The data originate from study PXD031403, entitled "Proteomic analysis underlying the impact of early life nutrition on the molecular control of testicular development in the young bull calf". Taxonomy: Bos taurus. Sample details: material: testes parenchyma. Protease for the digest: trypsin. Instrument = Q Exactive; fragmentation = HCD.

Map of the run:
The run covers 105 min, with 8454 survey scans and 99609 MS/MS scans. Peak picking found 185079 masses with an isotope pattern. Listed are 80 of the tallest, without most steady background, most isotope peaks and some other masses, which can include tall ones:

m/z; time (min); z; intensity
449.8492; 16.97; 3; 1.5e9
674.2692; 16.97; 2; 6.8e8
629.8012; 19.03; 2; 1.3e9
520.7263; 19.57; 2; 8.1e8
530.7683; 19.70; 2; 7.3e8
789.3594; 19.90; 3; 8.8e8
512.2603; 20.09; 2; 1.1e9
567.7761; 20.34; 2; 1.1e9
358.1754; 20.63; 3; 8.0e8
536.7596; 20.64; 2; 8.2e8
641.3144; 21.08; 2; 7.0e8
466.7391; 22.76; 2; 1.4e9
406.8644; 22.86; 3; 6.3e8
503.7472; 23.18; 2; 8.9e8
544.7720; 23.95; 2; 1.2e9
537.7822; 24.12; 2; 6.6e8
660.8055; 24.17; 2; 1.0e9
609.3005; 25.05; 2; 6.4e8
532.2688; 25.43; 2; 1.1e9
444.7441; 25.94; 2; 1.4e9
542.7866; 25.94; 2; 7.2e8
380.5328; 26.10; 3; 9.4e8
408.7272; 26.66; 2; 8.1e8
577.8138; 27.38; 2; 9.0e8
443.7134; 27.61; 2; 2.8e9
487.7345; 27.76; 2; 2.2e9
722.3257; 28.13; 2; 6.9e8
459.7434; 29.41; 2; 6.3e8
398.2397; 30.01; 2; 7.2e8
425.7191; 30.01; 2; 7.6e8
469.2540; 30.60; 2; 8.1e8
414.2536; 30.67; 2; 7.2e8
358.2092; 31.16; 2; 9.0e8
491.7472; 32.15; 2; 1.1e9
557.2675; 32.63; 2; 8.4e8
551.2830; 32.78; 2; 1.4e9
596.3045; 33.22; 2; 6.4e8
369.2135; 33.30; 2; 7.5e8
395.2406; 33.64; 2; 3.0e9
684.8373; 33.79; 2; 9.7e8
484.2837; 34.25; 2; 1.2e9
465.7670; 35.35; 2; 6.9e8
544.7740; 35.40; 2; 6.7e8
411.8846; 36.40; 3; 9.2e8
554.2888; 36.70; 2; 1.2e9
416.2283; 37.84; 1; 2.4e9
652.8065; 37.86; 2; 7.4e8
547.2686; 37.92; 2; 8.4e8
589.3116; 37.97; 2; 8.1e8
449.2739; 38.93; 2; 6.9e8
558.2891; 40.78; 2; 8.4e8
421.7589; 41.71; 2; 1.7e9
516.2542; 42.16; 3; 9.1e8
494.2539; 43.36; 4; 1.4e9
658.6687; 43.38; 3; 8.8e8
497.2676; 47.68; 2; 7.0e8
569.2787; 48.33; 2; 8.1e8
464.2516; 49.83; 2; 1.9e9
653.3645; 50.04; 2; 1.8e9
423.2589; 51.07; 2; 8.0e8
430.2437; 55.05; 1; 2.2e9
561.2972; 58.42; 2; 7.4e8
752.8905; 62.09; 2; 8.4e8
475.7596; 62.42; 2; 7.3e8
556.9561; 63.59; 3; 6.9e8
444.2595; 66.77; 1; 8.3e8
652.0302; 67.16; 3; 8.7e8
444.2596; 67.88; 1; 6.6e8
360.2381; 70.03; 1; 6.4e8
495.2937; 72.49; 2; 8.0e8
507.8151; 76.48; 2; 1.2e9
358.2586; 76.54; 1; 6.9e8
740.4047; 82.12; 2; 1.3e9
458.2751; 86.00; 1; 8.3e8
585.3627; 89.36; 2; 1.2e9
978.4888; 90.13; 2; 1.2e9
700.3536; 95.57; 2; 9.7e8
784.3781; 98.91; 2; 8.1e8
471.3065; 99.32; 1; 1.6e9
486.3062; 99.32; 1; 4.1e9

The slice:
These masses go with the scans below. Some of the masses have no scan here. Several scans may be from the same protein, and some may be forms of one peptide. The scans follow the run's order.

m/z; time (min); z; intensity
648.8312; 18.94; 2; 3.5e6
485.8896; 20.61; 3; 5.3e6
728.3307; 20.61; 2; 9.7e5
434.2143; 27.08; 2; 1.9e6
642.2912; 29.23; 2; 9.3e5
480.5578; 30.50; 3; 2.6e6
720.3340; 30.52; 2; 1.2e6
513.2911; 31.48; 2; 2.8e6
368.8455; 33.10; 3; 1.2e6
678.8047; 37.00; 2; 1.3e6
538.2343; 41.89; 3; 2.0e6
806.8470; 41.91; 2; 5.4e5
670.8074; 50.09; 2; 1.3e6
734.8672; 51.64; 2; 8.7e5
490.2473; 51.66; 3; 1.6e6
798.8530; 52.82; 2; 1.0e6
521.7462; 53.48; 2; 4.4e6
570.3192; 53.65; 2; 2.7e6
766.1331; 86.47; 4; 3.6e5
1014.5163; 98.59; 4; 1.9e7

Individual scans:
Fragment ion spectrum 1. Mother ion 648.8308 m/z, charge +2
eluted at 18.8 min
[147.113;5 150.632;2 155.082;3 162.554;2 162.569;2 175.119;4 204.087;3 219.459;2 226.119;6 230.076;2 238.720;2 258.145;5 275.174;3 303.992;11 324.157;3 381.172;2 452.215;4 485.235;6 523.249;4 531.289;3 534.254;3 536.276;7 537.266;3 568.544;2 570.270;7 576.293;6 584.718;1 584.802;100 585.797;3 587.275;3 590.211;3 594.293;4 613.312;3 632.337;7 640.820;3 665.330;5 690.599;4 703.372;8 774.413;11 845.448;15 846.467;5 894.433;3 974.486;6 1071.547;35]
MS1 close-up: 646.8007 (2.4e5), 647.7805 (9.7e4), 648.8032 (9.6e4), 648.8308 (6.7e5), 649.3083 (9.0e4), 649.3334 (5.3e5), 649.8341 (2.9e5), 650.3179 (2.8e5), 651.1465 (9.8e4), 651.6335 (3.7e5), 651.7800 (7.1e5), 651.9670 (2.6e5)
Assigned peaks: y1 at 147.11, y2 at 275.17, y4 at 531.29, y5 at 632.34, y6 at 703.37, y7 at 774.41, y8 at 845.45, y9 at 974.49, y10 at 1071.55, y10++ at 536.28, y11++ at 584.80, y12++ at 613.31, b3 at 226.12, b5 at 452.22, b6 at 523.25, b7 at 594.29, b8 at 665.33, b10 at 894.43, y2-NH3 at 258.15, y11-NH3++ at 576.29, GP internal at 155.08, PPE internal at 324.16, PPEAAA internal at 537.27
Top hit: AGPPEAAATQQQK
P(correct): 99%
Source protein: HCLS1-binding protein 3 (HS1BP3, A0A3Q1NI16)

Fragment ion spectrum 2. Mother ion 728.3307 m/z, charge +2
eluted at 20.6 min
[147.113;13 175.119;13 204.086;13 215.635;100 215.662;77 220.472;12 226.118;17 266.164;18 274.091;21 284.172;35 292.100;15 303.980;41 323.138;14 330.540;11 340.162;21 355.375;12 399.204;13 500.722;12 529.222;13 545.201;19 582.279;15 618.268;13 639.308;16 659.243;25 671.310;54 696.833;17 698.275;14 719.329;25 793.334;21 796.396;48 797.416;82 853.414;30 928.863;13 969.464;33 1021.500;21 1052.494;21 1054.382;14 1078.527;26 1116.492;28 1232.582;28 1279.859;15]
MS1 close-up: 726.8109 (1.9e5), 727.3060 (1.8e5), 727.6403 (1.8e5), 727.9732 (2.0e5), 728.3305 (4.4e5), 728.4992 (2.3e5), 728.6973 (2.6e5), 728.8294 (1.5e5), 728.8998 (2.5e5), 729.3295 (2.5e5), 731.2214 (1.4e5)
Assigned peaks: y1 at 147.11, y2 at 284.17, y7 at 797.42, y9 at 969.46, y10 at 1116.49, y12++ at 671.31, b3 at 340.16, b6 at 659.24, y10-CH4SO at 1052.49, y12-CH4SO++ at 639.31, b3-NH3 at 323.14, precursor-H2O++ at 719.33, PQM(+15.99)GD internal at 545.20
Top hit: NPQM(+15.99)GDPTSLDHK
P(correct): 99%
Source protein: Formin binding protein 1 (FNBP1, G5E6K6)

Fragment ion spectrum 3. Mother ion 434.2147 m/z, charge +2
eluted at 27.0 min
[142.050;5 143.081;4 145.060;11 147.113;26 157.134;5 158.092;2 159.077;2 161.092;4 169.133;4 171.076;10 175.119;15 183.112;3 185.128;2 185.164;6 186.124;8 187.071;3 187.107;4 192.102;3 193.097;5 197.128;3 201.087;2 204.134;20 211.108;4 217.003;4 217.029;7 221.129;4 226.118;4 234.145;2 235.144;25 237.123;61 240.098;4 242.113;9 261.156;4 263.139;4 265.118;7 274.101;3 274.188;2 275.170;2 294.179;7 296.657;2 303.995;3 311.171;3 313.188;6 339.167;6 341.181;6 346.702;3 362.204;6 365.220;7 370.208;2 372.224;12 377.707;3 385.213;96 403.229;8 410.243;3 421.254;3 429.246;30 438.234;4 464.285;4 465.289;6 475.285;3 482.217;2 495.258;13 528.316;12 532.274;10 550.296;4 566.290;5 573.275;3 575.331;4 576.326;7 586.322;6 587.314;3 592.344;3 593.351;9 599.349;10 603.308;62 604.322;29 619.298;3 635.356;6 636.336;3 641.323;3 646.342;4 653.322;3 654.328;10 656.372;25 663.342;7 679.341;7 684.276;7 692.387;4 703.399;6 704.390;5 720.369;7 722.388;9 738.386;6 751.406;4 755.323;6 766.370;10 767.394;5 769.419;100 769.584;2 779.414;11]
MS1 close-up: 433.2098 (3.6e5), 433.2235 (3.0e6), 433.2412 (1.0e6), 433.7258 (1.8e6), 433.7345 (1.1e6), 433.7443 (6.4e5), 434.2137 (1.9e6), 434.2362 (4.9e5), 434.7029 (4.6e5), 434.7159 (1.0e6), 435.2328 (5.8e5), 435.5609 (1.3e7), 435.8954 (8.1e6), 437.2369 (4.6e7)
Assigned peaks: y1 at 175.12, y3 at 403.23, y4 at 532.27, y5 at 603.31, y6 at 766.37, b2 at 265.12, y1-NH3 at 158.09, a2 at 237.12
Top hit: TYAELDR
P(correct): 95%
Source protein: Formin binding protein 1 (FNBP1, G5E6K6)
Looks chimeric with: SGEQVAFK, charge 2, m/z 433.22; its peaks: b2 at 145.06, y1 at 147.11, b3 at 274.10, y2 at 294.18, y3 at 365.22, y4 at 464.29, y5 at 592.34

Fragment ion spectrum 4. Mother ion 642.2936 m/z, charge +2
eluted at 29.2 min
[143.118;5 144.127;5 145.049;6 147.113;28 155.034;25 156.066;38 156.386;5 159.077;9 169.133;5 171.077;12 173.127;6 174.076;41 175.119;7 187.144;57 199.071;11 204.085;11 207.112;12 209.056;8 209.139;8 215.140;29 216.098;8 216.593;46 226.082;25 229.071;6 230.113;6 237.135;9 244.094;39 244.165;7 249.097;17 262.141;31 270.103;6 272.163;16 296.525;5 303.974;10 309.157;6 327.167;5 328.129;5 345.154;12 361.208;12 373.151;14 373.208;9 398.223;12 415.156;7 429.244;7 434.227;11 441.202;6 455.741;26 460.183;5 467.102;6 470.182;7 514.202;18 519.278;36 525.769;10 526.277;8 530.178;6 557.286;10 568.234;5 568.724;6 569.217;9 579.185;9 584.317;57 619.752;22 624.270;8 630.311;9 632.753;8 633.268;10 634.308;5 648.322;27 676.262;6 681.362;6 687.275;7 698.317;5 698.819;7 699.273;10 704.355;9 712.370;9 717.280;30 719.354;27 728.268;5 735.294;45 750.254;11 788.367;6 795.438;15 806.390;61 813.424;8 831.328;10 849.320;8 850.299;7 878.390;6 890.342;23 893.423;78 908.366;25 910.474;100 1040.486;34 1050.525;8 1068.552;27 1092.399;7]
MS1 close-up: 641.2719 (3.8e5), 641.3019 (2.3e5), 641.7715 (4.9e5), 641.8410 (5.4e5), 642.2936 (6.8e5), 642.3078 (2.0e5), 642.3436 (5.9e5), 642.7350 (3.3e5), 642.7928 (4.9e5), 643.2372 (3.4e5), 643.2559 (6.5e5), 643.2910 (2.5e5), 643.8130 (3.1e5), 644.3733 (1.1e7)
Assigned peaks: y1 at 147.11, y2 at 262.14, y3 at 361.21, y5 at 519.28, y6 at 648.32, y7 at 719.35, y8 at 806.39, y9 at 893.42, y10 at 1040.49, b2 at 244.09, y6-H2O at 630.31, b2-H2O at 226.08, b3-H2O at 373.15, b4-H2O at 460.18, a2 at 216.10
Top hit: ENFSSAEGTVDK
P(correct): 99%
Source protein: Transcriptional regulator ATRX (ATRX, A0AAA9TT27)

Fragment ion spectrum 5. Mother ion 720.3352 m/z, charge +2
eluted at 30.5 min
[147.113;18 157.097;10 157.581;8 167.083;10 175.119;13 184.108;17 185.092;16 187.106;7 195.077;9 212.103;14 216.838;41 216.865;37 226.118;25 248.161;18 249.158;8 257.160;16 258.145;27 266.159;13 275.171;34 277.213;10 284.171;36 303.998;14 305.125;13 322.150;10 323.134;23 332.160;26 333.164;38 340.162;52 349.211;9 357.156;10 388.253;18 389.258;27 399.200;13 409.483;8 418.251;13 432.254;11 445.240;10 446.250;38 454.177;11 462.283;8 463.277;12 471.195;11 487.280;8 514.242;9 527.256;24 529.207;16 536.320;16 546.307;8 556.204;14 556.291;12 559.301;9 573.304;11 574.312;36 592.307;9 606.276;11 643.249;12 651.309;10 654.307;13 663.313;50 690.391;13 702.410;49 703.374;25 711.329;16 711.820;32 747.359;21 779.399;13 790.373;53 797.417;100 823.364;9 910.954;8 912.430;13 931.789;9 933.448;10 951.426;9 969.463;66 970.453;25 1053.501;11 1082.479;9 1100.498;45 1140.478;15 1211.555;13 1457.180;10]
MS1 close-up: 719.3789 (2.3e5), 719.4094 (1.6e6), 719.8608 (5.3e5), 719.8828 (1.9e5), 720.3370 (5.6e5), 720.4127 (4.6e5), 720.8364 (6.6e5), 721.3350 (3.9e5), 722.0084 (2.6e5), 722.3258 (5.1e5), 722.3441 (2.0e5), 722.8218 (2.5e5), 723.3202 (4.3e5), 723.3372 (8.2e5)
Compared with scan 2, this peptide measures about 15.99 Da lighter. Recurring here: scan 2's b3, y1, y2, y7 and y9. Moved by the same mass, divided by the ion's charge: that scan's b6 to 643.25, y10 to 1100.50, y12++ to 663.31.
Assigned peaks: y1 at 147.11, y2 at 284.17, y3 at 399.20, y7 at 797.42, y8 at 912.43, y9 at 969.46, y10 at 1100.50, y12++ at 663.31, b2 at 212.10, b3 at 340.16, b4 at 471.20, b6 at 643.25, y2-H2O at 266.16, y7-H2O at 779.40, y10-H2O at 1082.48, y11-NH3++ at 606.28, y12-H2O++ at 654.31, b2-NH3 at 195.08, b3-H2O at 322.15, b3-NH3 at 323.13, b4-NH3 at 454.18, a2 at 184.11, precursor-H2O++ at 711.33, precursor-NH3++ at 711.82, PQM internal at 357.16, PQMGD internal at 529.21, PTSLDH internal at 651.31
Top hit: NPQMGDPTSLDHK
P(correct): 99%
Source protein: Formin binding protein 1 (FNBP1, G5E6K6)

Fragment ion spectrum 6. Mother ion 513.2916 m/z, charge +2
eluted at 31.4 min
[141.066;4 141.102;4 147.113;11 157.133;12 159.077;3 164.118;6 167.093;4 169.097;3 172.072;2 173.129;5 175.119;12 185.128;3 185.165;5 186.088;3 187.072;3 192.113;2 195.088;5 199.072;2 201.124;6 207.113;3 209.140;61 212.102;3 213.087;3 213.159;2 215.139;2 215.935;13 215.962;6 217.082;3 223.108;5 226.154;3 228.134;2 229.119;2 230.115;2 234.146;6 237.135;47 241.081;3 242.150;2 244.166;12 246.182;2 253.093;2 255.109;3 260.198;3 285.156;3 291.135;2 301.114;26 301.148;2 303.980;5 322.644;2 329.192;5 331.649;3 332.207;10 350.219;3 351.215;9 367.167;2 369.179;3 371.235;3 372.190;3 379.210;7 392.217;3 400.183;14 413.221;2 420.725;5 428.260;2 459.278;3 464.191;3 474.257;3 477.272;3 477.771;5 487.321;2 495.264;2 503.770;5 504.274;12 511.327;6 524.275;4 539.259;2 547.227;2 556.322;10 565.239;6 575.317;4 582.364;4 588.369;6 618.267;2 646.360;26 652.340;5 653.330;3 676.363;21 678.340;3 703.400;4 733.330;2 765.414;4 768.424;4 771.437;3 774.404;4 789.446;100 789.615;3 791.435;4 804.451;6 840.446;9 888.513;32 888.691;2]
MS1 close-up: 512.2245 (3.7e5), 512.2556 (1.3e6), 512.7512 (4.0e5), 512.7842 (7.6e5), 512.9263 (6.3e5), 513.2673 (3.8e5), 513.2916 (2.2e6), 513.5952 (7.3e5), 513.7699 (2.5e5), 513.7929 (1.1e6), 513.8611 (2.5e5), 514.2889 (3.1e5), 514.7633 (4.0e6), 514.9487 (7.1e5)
Assigned peaks: y1 at 175.12, y5 at 575.32, y6 at 676.36, y7 at 789.45, y8 at 888.51, b2 at 237.14, b3 at 350.22, y7-H2O at 771.44, b3-H2O at 332.21, a2 at 209.14, VL-CO internal at 185.17, VL internal at 213.16, LT internal at 215.14
Top hit: HVLTTLGER
P(correct): 99%
Source protein: Myosin light chain 6B (MYL6B, Q148H2)
Looks chimeric with: GENGLGAVPGR, charge 2, m/z 513.77; its peaks: b2 at 187.07, b3 at 301.11, y3 at 329.19, y4 at 428.26, y6 at 556.32

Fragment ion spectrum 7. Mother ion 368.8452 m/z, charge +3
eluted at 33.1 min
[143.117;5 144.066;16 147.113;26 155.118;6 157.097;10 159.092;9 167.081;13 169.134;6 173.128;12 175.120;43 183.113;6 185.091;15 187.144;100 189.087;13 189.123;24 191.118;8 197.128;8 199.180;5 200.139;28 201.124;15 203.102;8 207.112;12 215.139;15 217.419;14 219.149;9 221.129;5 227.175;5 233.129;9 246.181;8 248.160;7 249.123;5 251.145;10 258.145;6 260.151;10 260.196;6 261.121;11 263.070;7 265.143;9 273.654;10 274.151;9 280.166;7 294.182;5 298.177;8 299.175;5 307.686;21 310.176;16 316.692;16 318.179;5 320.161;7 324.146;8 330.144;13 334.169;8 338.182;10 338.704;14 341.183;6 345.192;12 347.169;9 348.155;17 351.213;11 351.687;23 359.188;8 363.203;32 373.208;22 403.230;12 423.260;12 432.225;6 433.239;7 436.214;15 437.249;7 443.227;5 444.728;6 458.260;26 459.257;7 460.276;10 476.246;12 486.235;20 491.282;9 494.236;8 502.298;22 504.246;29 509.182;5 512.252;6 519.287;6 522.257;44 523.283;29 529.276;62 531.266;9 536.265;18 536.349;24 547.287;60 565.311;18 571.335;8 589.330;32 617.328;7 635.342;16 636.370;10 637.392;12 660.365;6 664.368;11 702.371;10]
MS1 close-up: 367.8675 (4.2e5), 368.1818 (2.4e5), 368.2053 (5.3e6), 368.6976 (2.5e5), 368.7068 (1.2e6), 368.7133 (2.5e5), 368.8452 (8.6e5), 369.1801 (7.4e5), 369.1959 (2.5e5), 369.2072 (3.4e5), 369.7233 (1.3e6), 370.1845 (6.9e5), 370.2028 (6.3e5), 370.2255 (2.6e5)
Assigned peaks: y1 at 175.12, y2 at 338.18, y3 at 437.25, y4 at 565.31, y5 at 702.37, y5++ at 351.69, y6++ at 444.73, y6-NH3++ at 436.21, a2 at 189.09, imm. W at 159.09
Top hit: DTWHQVYR
P(correct): 90%
Source protein: Dynamin-like GTPase OPA1, mitochondrial (OPA1, A0A3Q1LJL3)

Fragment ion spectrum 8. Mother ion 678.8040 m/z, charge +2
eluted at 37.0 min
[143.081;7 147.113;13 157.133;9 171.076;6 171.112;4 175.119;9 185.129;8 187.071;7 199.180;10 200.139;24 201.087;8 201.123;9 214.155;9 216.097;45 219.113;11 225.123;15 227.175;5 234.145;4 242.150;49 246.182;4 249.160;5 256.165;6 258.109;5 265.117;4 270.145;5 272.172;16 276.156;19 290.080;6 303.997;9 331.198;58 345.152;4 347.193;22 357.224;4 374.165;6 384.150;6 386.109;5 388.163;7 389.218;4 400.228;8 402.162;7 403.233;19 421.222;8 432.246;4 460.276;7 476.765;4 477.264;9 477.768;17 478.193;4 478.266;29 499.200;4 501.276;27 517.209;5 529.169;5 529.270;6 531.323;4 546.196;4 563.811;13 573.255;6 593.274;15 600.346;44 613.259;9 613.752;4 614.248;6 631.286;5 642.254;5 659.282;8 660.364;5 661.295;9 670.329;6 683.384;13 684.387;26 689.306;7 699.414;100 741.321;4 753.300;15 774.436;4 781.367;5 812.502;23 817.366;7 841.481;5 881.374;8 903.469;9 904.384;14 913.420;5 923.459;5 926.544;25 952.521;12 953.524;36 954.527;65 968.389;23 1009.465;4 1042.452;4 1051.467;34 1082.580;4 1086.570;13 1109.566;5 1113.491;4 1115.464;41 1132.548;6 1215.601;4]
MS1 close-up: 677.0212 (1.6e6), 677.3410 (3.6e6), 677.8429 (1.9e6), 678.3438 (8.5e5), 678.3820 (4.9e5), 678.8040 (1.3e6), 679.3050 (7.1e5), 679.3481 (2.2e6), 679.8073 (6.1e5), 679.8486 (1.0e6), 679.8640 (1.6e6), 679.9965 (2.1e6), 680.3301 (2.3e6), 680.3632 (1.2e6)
Assigned peaks: y1 at 175.12, y3 at 421.22, y5 at 593.27, y6 at 753.30, y7 at 881.37, y8 at 968.39, y9 at 1115.46, b2 at 242.15, b3 at 389.22, y3-CH4SO at 357.22, y5-CH4SO at 529.27, y6-CH4SO at 689.31, y7-CH4SO at 817.37, y9-CH4SO at 1051.47, y10-H2O++ at 613.26, y10-NH3++ at 613.75, b2-NH3 at 225.12, a2 at 214.16, y10-NH3++ 13C at 614.25
Top hit: IQFSQC(+57.02)GDVM(+15.99)R
P(correct): 99%
Source protein: Myosin light chain 6B (MYL6B, Q148H2)
Looks chimeric with: AAEC(+57.02)NIVVTQPR, charge 2, m/z 679.35; its peaks: b2 at 143.08, y2 at 272.17, y3 at 400.23, y4 at 501.28, b5 at 546.20, y5 at 600.35, b6 at 659.28, y6 at 699.41, y7 at 812.50, y8 at 926.54, y9 at 1086.57

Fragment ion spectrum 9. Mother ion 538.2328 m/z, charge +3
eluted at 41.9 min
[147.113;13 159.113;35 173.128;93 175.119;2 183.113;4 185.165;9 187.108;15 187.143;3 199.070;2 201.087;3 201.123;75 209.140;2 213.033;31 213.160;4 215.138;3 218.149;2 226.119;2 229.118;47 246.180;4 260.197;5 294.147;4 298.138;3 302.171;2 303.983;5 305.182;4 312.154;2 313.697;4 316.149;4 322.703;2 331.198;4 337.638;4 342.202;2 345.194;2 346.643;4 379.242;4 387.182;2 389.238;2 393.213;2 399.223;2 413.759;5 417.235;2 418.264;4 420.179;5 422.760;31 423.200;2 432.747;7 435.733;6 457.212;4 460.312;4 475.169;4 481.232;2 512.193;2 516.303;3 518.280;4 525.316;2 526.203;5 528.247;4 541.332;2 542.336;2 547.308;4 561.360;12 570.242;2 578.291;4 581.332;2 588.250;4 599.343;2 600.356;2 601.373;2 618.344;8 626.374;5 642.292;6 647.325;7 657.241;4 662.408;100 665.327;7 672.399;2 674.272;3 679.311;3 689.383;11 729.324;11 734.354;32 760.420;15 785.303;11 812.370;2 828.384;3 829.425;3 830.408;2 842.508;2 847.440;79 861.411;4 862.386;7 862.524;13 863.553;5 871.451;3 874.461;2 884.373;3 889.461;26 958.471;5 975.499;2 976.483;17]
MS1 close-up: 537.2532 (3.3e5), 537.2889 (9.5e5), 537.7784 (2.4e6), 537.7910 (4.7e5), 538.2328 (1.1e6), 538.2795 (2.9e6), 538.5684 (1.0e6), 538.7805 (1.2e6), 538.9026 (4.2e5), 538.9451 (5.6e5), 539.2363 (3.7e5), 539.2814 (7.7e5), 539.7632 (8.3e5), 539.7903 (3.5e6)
Assigned peaks: y1 at 147.11, y2 at 294.15, y3 at 457.21, y4 at 528.25, y5 at 642.29, y6 at 729.32, y7 at 828.38, b4 at 526.20, b5 at 657.24, b6 at 785.30, b7 at 884.37, y3-CH4SO at 393.21, y5-CH4SO at 578.29, y6-CH4SO at 665.33
Top hit: SWHDMQVSNAYM(+15.99)K
P(correct): 90%
Source protein: TPD52 like 2 (TPD52L2, A0AAA9S8Y0)
Looks chimeric with: SVEAAAELSAK, charge 2, m/z 538.29; its peaks: b2 at 187.11, y2 at 218.15, y3 at 305.18, b3 at 316.15, y4 at 418.26, y5 at 547.31, y6 at 618.34, y7 at 689.38, y8 at 760.42, y9 at 889.46

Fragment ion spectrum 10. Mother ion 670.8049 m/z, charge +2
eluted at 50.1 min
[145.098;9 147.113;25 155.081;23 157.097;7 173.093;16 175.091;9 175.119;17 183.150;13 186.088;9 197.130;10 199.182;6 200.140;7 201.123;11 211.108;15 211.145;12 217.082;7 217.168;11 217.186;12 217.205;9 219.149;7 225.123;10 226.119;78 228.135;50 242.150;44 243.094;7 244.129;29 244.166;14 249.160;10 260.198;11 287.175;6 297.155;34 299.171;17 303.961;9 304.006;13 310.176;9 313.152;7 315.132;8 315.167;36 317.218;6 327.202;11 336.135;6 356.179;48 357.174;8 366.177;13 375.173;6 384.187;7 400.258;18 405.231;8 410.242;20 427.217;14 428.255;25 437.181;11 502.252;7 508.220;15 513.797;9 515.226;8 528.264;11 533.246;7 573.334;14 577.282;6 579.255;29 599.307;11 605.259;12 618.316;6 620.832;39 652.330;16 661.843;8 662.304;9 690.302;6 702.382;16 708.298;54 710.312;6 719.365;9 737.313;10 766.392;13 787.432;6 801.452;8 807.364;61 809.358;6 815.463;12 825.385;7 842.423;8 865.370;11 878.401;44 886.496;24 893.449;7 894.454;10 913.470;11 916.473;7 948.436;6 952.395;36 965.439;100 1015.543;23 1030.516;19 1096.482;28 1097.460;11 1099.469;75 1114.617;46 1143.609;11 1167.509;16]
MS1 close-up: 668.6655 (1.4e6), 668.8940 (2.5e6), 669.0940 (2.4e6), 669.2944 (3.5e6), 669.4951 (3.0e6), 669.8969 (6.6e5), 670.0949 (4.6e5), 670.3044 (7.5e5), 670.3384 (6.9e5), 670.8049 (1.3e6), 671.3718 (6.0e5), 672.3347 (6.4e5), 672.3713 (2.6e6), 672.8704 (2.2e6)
Against scan 8, the neutral mass is about 16.00 Da lighter. The peaks in common include that scan's b2 and y1. Moved by the same mass: that scan's y3 to 405.23, y5 to 577.28, y6 to 737.31, y7 to 865.37, y8 to 952.40.
Assigned peaks: y1 at 175.12, y3 at 405.23, y5 at 577.28, y6 at 737.31, y7 at 865.37, y8 at 952.40, y9 at 1099.47, b2 at 242.15, y4-H2O at 502.25, y10-H2O++ at 605.26, b2-NH3 at 225.12, precursor-NH3++ at 662.30
Top hit: IQFSQC(+57.02)GDVMR
P(correct): 90%
Source protein: Myosin light chain 6B (MYL6B, Q148H2)
Looks chimeric with: VQVEAIEGGALQK, charge 2, m/z 671.37; its peaks: y1 at 147.11, b2 at 228.14, b3 at 327.20, y6 at 573.33, y7 at 702.38, y8 at 815.46, y10 at 1015.54, y11 at 1114.62

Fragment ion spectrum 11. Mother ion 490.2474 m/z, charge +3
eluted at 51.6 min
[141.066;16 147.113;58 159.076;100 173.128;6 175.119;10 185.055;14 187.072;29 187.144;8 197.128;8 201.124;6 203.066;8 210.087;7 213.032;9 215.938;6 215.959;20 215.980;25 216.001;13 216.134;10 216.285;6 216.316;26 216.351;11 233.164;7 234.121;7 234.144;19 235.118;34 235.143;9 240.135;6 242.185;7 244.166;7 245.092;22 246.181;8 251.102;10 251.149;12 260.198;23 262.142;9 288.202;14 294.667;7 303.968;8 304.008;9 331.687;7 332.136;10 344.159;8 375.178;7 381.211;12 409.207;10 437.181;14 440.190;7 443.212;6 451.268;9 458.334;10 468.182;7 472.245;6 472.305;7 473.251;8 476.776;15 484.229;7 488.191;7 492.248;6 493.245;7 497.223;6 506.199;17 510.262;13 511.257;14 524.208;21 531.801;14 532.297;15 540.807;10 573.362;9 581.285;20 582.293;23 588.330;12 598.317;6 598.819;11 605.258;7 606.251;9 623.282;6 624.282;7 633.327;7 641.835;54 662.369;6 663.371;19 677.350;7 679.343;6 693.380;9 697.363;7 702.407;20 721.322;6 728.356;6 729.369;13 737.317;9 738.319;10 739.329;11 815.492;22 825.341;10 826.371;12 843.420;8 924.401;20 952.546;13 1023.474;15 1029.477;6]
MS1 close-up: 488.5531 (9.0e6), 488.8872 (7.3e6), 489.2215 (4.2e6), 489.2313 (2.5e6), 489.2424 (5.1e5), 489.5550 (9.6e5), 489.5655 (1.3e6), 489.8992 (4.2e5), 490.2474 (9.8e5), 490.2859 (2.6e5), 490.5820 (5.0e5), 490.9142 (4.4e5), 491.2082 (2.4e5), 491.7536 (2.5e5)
Assigned peaks: y1 at 147.11, y2 at 260.20, y4 at 458.33, y5 at 573.36, y6 at 702.41, y7 at 815.49, y8 at 952.55, y8++ at 476.78, y9++ at 540.81, y10++ at 598.32, y11++ at 641.84, y12++ at 677.35, b2 at 187.07, b9++ at 506.20, y2-H2O at 242.19, y9-H2O++ at 531.80, y9-NH3++ at 532.30, y11-NH3++ at 633.33, a2 at 159.08, EDVV internal at 443.21, SDQH internal at 468.18
Top hit: DASDQHIEDVVLK
P(correct): 99%
Source protein: Collagen alpha-2(IX) chain (COL9A2, C0HLN2)

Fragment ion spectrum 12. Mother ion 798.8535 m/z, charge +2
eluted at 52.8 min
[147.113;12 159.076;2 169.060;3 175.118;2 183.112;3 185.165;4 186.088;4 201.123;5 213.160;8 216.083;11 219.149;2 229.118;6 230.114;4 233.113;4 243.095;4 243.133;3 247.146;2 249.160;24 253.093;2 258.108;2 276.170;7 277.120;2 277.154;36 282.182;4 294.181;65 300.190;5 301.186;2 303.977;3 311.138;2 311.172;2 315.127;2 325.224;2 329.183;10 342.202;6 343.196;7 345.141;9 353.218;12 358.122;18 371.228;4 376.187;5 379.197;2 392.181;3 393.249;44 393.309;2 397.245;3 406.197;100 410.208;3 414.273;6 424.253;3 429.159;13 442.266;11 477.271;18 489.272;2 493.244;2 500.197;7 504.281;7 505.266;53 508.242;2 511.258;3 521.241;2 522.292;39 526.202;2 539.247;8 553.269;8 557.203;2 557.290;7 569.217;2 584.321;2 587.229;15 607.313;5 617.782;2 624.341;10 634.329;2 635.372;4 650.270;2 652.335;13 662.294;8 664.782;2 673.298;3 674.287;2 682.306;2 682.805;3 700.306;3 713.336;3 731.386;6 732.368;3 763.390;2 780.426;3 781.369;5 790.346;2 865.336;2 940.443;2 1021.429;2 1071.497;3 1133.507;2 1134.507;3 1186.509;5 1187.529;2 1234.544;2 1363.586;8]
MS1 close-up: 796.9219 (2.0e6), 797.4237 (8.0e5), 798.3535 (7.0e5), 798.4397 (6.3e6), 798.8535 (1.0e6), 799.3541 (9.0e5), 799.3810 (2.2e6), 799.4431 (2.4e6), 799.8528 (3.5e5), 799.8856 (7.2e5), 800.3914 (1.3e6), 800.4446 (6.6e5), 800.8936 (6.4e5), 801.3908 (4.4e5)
Relative to scan 9, the neutral mass is about 15.98 Da lighter. Shared peaks include that scan's b4 and y1. Shifted by that mass: that scan's y6 to 713.34.
Assigned peaks: y1 at 147.11, y6 at 713.34, y8 at 940.44, y9 at 1071.50, y10 at 1186.51, y11++ at 662.29, b4 at 526.20, precursor-NH3++ at 790.35
Top hit: SWHDMQVSNAYMK
P(correct): 90%
Source protein: TPD52 like 2 (TPD52L2, A0AAA9S8Y0)

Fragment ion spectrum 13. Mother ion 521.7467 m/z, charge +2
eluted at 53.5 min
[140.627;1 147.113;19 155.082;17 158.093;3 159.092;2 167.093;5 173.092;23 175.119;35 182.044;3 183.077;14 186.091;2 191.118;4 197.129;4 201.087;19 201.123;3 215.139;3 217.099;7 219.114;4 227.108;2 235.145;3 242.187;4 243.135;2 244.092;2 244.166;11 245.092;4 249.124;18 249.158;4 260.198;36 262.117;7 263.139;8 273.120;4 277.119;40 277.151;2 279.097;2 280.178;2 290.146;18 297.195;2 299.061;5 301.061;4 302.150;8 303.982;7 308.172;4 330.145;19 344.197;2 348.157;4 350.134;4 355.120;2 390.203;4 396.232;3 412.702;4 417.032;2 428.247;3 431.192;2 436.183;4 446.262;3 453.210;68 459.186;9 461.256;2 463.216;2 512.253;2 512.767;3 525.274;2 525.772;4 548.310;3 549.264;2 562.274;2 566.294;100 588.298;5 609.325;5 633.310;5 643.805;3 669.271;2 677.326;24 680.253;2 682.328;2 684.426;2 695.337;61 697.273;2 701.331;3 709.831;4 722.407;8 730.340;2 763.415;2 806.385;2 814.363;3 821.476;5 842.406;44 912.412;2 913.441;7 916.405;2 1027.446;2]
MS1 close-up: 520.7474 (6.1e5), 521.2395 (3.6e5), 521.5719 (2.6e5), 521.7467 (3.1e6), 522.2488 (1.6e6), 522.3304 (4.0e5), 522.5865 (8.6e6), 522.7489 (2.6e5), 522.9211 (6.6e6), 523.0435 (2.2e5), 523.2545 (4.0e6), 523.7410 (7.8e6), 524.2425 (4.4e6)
Assigned peaks: y1 at 175.12, y2 at 290.15, y3 at 453.21, y4 at 566.29, y5 at 695.34, y6 at 842.41, y7 at 913.44, b2 at 201.09, b3 at 348.16, y1-NH3 at 158.09, y2-NH3 at 273.12, y3-NH3 at 436.18, y4-NH3 at 549.26, y5-H2O at 677.33, y6-H2O++ at 412.70, b2-H2O at 183.08, b3-H2O at 330.15, b4-H2O at 459.19, a2 at 173.09, AF-CO internal at 191.12, EL-CO internal at 215.14, AF internal at 219.11, EL internal at 243.14, FE-CO internal at 249.12, FE internal at 277.12, YD internal at 279.10, FEL internal at 390.20
Top hit: EAFELYDR
P(correct): 99%
Source protein: Myosin light chain 6B (MYL6B, Q148H2)

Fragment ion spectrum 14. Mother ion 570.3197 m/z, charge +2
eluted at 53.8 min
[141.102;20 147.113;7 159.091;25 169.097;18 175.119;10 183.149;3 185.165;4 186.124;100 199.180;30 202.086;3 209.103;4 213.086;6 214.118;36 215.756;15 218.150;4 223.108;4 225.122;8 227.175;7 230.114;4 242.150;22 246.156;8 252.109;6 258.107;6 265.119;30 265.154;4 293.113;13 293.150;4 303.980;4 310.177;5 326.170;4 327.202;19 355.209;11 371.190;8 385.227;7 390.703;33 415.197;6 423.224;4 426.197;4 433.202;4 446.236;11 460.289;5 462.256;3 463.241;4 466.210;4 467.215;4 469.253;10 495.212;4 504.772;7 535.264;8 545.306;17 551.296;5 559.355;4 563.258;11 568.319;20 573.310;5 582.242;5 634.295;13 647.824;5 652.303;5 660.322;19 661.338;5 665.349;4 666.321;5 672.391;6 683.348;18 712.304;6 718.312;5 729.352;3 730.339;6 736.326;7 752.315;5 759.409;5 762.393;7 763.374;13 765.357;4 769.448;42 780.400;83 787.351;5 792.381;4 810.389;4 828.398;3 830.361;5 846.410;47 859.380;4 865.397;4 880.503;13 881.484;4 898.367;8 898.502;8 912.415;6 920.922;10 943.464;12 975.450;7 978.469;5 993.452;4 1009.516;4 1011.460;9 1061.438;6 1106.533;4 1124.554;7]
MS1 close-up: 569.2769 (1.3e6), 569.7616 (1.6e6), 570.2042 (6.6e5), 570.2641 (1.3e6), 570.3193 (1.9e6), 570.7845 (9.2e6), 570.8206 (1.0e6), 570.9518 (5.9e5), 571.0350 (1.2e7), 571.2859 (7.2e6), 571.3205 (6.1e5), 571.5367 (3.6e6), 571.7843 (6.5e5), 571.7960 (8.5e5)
Assigned peaks: y1 at 147.11, y4 at 462.26, y6 at 672.39, y7 at 769.45, y7++ at 385.23, b2 at 242.15, b3 at 371.19, y9-NH3 at 1009.52, y9-H2O++ at 504.77, b2-NH3 at 225.12
Top hit: IQEPPIDLSK
P(correct): 90%
Source protein: Myosin light chain 6B (MYL6B, Q148H2)
Looks chimeric with: YEWDVAEAR, charge 2, m/z 569.76; its peaks: y1 at 175.12, y2 at 246.16, b2 at 293.11, y4 at 446.24, y5 at 545.31, y7 at 846.41, y8 at 975.45

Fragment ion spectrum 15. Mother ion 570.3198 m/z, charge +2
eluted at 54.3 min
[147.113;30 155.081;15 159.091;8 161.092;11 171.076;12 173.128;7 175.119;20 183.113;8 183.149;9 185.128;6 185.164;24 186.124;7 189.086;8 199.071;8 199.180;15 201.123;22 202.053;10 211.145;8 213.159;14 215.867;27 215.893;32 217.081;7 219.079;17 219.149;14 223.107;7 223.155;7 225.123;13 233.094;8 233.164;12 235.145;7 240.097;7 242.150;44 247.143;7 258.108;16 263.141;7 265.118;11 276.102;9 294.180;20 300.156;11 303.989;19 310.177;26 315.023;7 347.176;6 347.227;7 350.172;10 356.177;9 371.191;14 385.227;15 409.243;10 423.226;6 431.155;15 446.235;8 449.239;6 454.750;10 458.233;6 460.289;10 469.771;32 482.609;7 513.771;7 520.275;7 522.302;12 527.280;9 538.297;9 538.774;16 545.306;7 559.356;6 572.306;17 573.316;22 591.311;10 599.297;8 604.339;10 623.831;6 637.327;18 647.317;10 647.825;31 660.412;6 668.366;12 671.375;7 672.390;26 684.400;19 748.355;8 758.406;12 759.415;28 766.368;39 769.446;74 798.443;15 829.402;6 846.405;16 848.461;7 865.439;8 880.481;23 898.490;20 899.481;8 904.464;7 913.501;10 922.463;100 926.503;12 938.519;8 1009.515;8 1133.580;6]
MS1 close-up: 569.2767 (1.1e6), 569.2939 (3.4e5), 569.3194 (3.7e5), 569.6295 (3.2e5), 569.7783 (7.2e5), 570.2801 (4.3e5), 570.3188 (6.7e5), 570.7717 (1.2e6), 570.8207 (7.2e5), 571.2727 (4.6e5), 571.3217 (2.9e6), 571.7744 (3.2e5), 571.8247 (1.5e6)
Same precursor as scan 14. The peaks in common include scan 14's b2, b3, y1, y6, y7 and y7++.
Assigned peaks: y1 at 147.11, y3 at 347.23, y6 at 672.39, y7 at 769.45, y7++ at 385.23, y8 at 898.49, b2 at 242.15, b3 at 371.19, y8-H2O at 880.48, y9-NH3 at 1009.52, b2-NH3 at 225.12
Top hit: IQEPPIDLSK
P(correct): 99%
Source protein: Myosin light chain 6B (MYL6B, Q148H2)
Looks chimeric with: ESYSVYVYK, charge 2, m/z 569.28; its peaks: b2 at 217.08, y2 at 310.18, y3 at 409.24, y4 at 572.31, y5 at 671.38, y6 at 758.41

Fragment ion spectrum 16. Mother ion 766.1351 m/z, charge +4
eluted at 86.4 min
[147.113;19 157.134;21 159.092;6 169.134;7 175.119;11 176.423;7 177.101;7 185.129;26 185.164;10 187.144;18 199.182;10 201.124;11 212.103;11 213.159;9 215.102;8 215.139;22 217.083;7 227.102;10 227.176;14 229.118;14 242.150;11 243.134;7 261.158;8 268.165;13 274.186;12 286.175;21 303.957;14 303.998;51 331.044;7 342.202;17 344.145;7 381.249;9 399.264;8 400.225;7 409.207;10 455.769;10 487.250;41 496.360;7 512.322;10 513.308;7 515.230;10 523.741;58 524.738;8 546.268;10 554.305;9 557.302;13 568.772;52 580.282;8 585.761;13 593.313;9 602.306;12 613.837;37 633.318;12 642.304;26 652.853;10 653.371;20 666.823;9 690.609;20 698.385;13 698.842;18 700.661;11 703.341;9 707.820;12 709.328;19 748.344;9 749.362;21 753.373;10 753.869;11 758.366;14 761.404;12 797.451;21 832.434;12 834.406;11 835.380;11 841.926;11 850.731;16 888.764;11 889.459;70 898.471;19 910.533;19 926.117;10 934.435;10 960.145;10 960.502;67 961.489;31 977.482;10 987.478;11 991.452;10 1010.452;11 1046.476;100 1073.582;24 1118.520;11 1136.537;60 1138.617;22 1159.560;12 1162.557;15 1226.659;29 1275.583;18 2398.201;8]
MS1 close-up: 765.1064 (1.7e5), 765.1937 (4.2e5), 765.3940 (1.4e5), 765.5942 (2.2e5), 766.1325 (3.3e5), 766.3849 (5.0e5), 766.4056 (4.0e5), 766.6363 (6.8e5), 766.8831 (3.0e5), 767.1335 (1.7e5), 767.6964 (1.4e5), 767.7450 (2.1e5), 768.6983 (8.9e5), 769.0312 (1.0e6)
Assigned peaks: y1 at 147.11, y3 at 409.21, y4 at 546.27, y5 at 709.33, y10 at 1136.54, y10++ at 568.77, y22++ at 1275.58, y22+++ at 850.73, y24+++ at 926.12, b2 at 185.13, b3 at 286.18, b4 at 399.26, y10-H2O at 1118.52, b3-H2O at 268.17, b4-H2O at 381.25, b15-H2O++ at 832.43, b16-NH3++ at 889.46, a2 at 157.13
Top hit: LATLLSTEEGRPHFELMPGSSVYHFDK
P(correct): 90%
Source protein: Histone-lysine N-methyltransferase SETD7 (SETD7, A0ABI0NZS0)
Looks chimeric with: LVGQGATAVLLDLPNSDGETQAK, charge 3, m/z 766.41; its peaks: b2 at 213.16, y6 at 633.32, b8 at 698.39, y7 at 748.34, b9 at 797.45, y8 at 835.38, b10 at 910.53, y10 at 1046.48, y11 at 1159.56

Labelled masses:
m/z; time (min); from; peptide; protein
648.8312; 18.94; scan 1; AGPPEAAATQQQK; HS1BP3
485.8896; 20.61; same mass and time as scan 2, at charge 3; NPQM(+15.99)GDPTSLDHK; FNBP1
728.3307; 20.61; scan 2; NPQM(+15.99)GDPTSLDHK; FNBP1
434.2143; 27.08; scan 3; TYAELDR; FNBP1
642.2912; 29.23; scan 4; ENFSSAEGTVDK; ATRX
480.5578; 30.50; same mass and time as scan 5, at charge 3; NPQMGDPTSLDHK; FNBP1
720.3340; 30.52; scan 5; NPQMGDPTSLDHK; FNBP1
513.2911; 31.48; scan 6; HVLTTLGER; MYL6B
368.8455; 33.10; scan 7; DTWHQVYR; OPA1
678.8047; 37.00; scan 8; IQFSQC(+57.02)GDVM(+15.99)R; MYL6B
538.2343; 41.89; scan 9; SWHDMQVSNAYM(+15.99)K; TPD52L2
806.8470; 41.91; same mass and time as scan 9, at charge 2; SWHDMQVSNAYM(+15.99)K; TPD52L2
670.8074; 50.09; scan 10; IQFSQC(+57.02)GDVMR; MYL6B
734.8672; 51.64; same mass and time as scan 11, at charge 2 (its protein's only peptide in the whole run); DASDQHIEDVVLK; COL9A2 (rests on one peptide)
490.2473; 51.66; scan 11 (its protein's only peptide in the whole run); DASDQHIEDVVLK; COL9A2 (rests on one peptide)
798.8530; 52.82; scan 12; SWHDMQVSNAYMK; TPD52L2
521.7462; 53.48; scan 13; EAFELYDR; MYL6B
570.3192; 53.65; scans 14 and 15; IQEPPIDLSK; MYL6B
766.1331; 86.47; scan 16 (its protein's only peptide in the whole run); LATLLSTEEGRPHFELMPGSSVYHFDK; SETD7 (rests on one peptide)
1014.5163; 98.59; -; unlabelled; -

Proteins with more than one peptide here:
- Scans 2, 3 and 5: 2 peptides of Formin binding protein 1 (FNBP1, G5E6K6). These scans cover residues 233-239 and 473-485 of its 645 residues.
- Scans 6, 8, 10, 13, 14 and 15: 4 peptides of Myosin light chain 6B (MYL6B, Q148H2). These scans cover residues 50-59, 74-81, 87-97 and 171-179 of its 211 residues.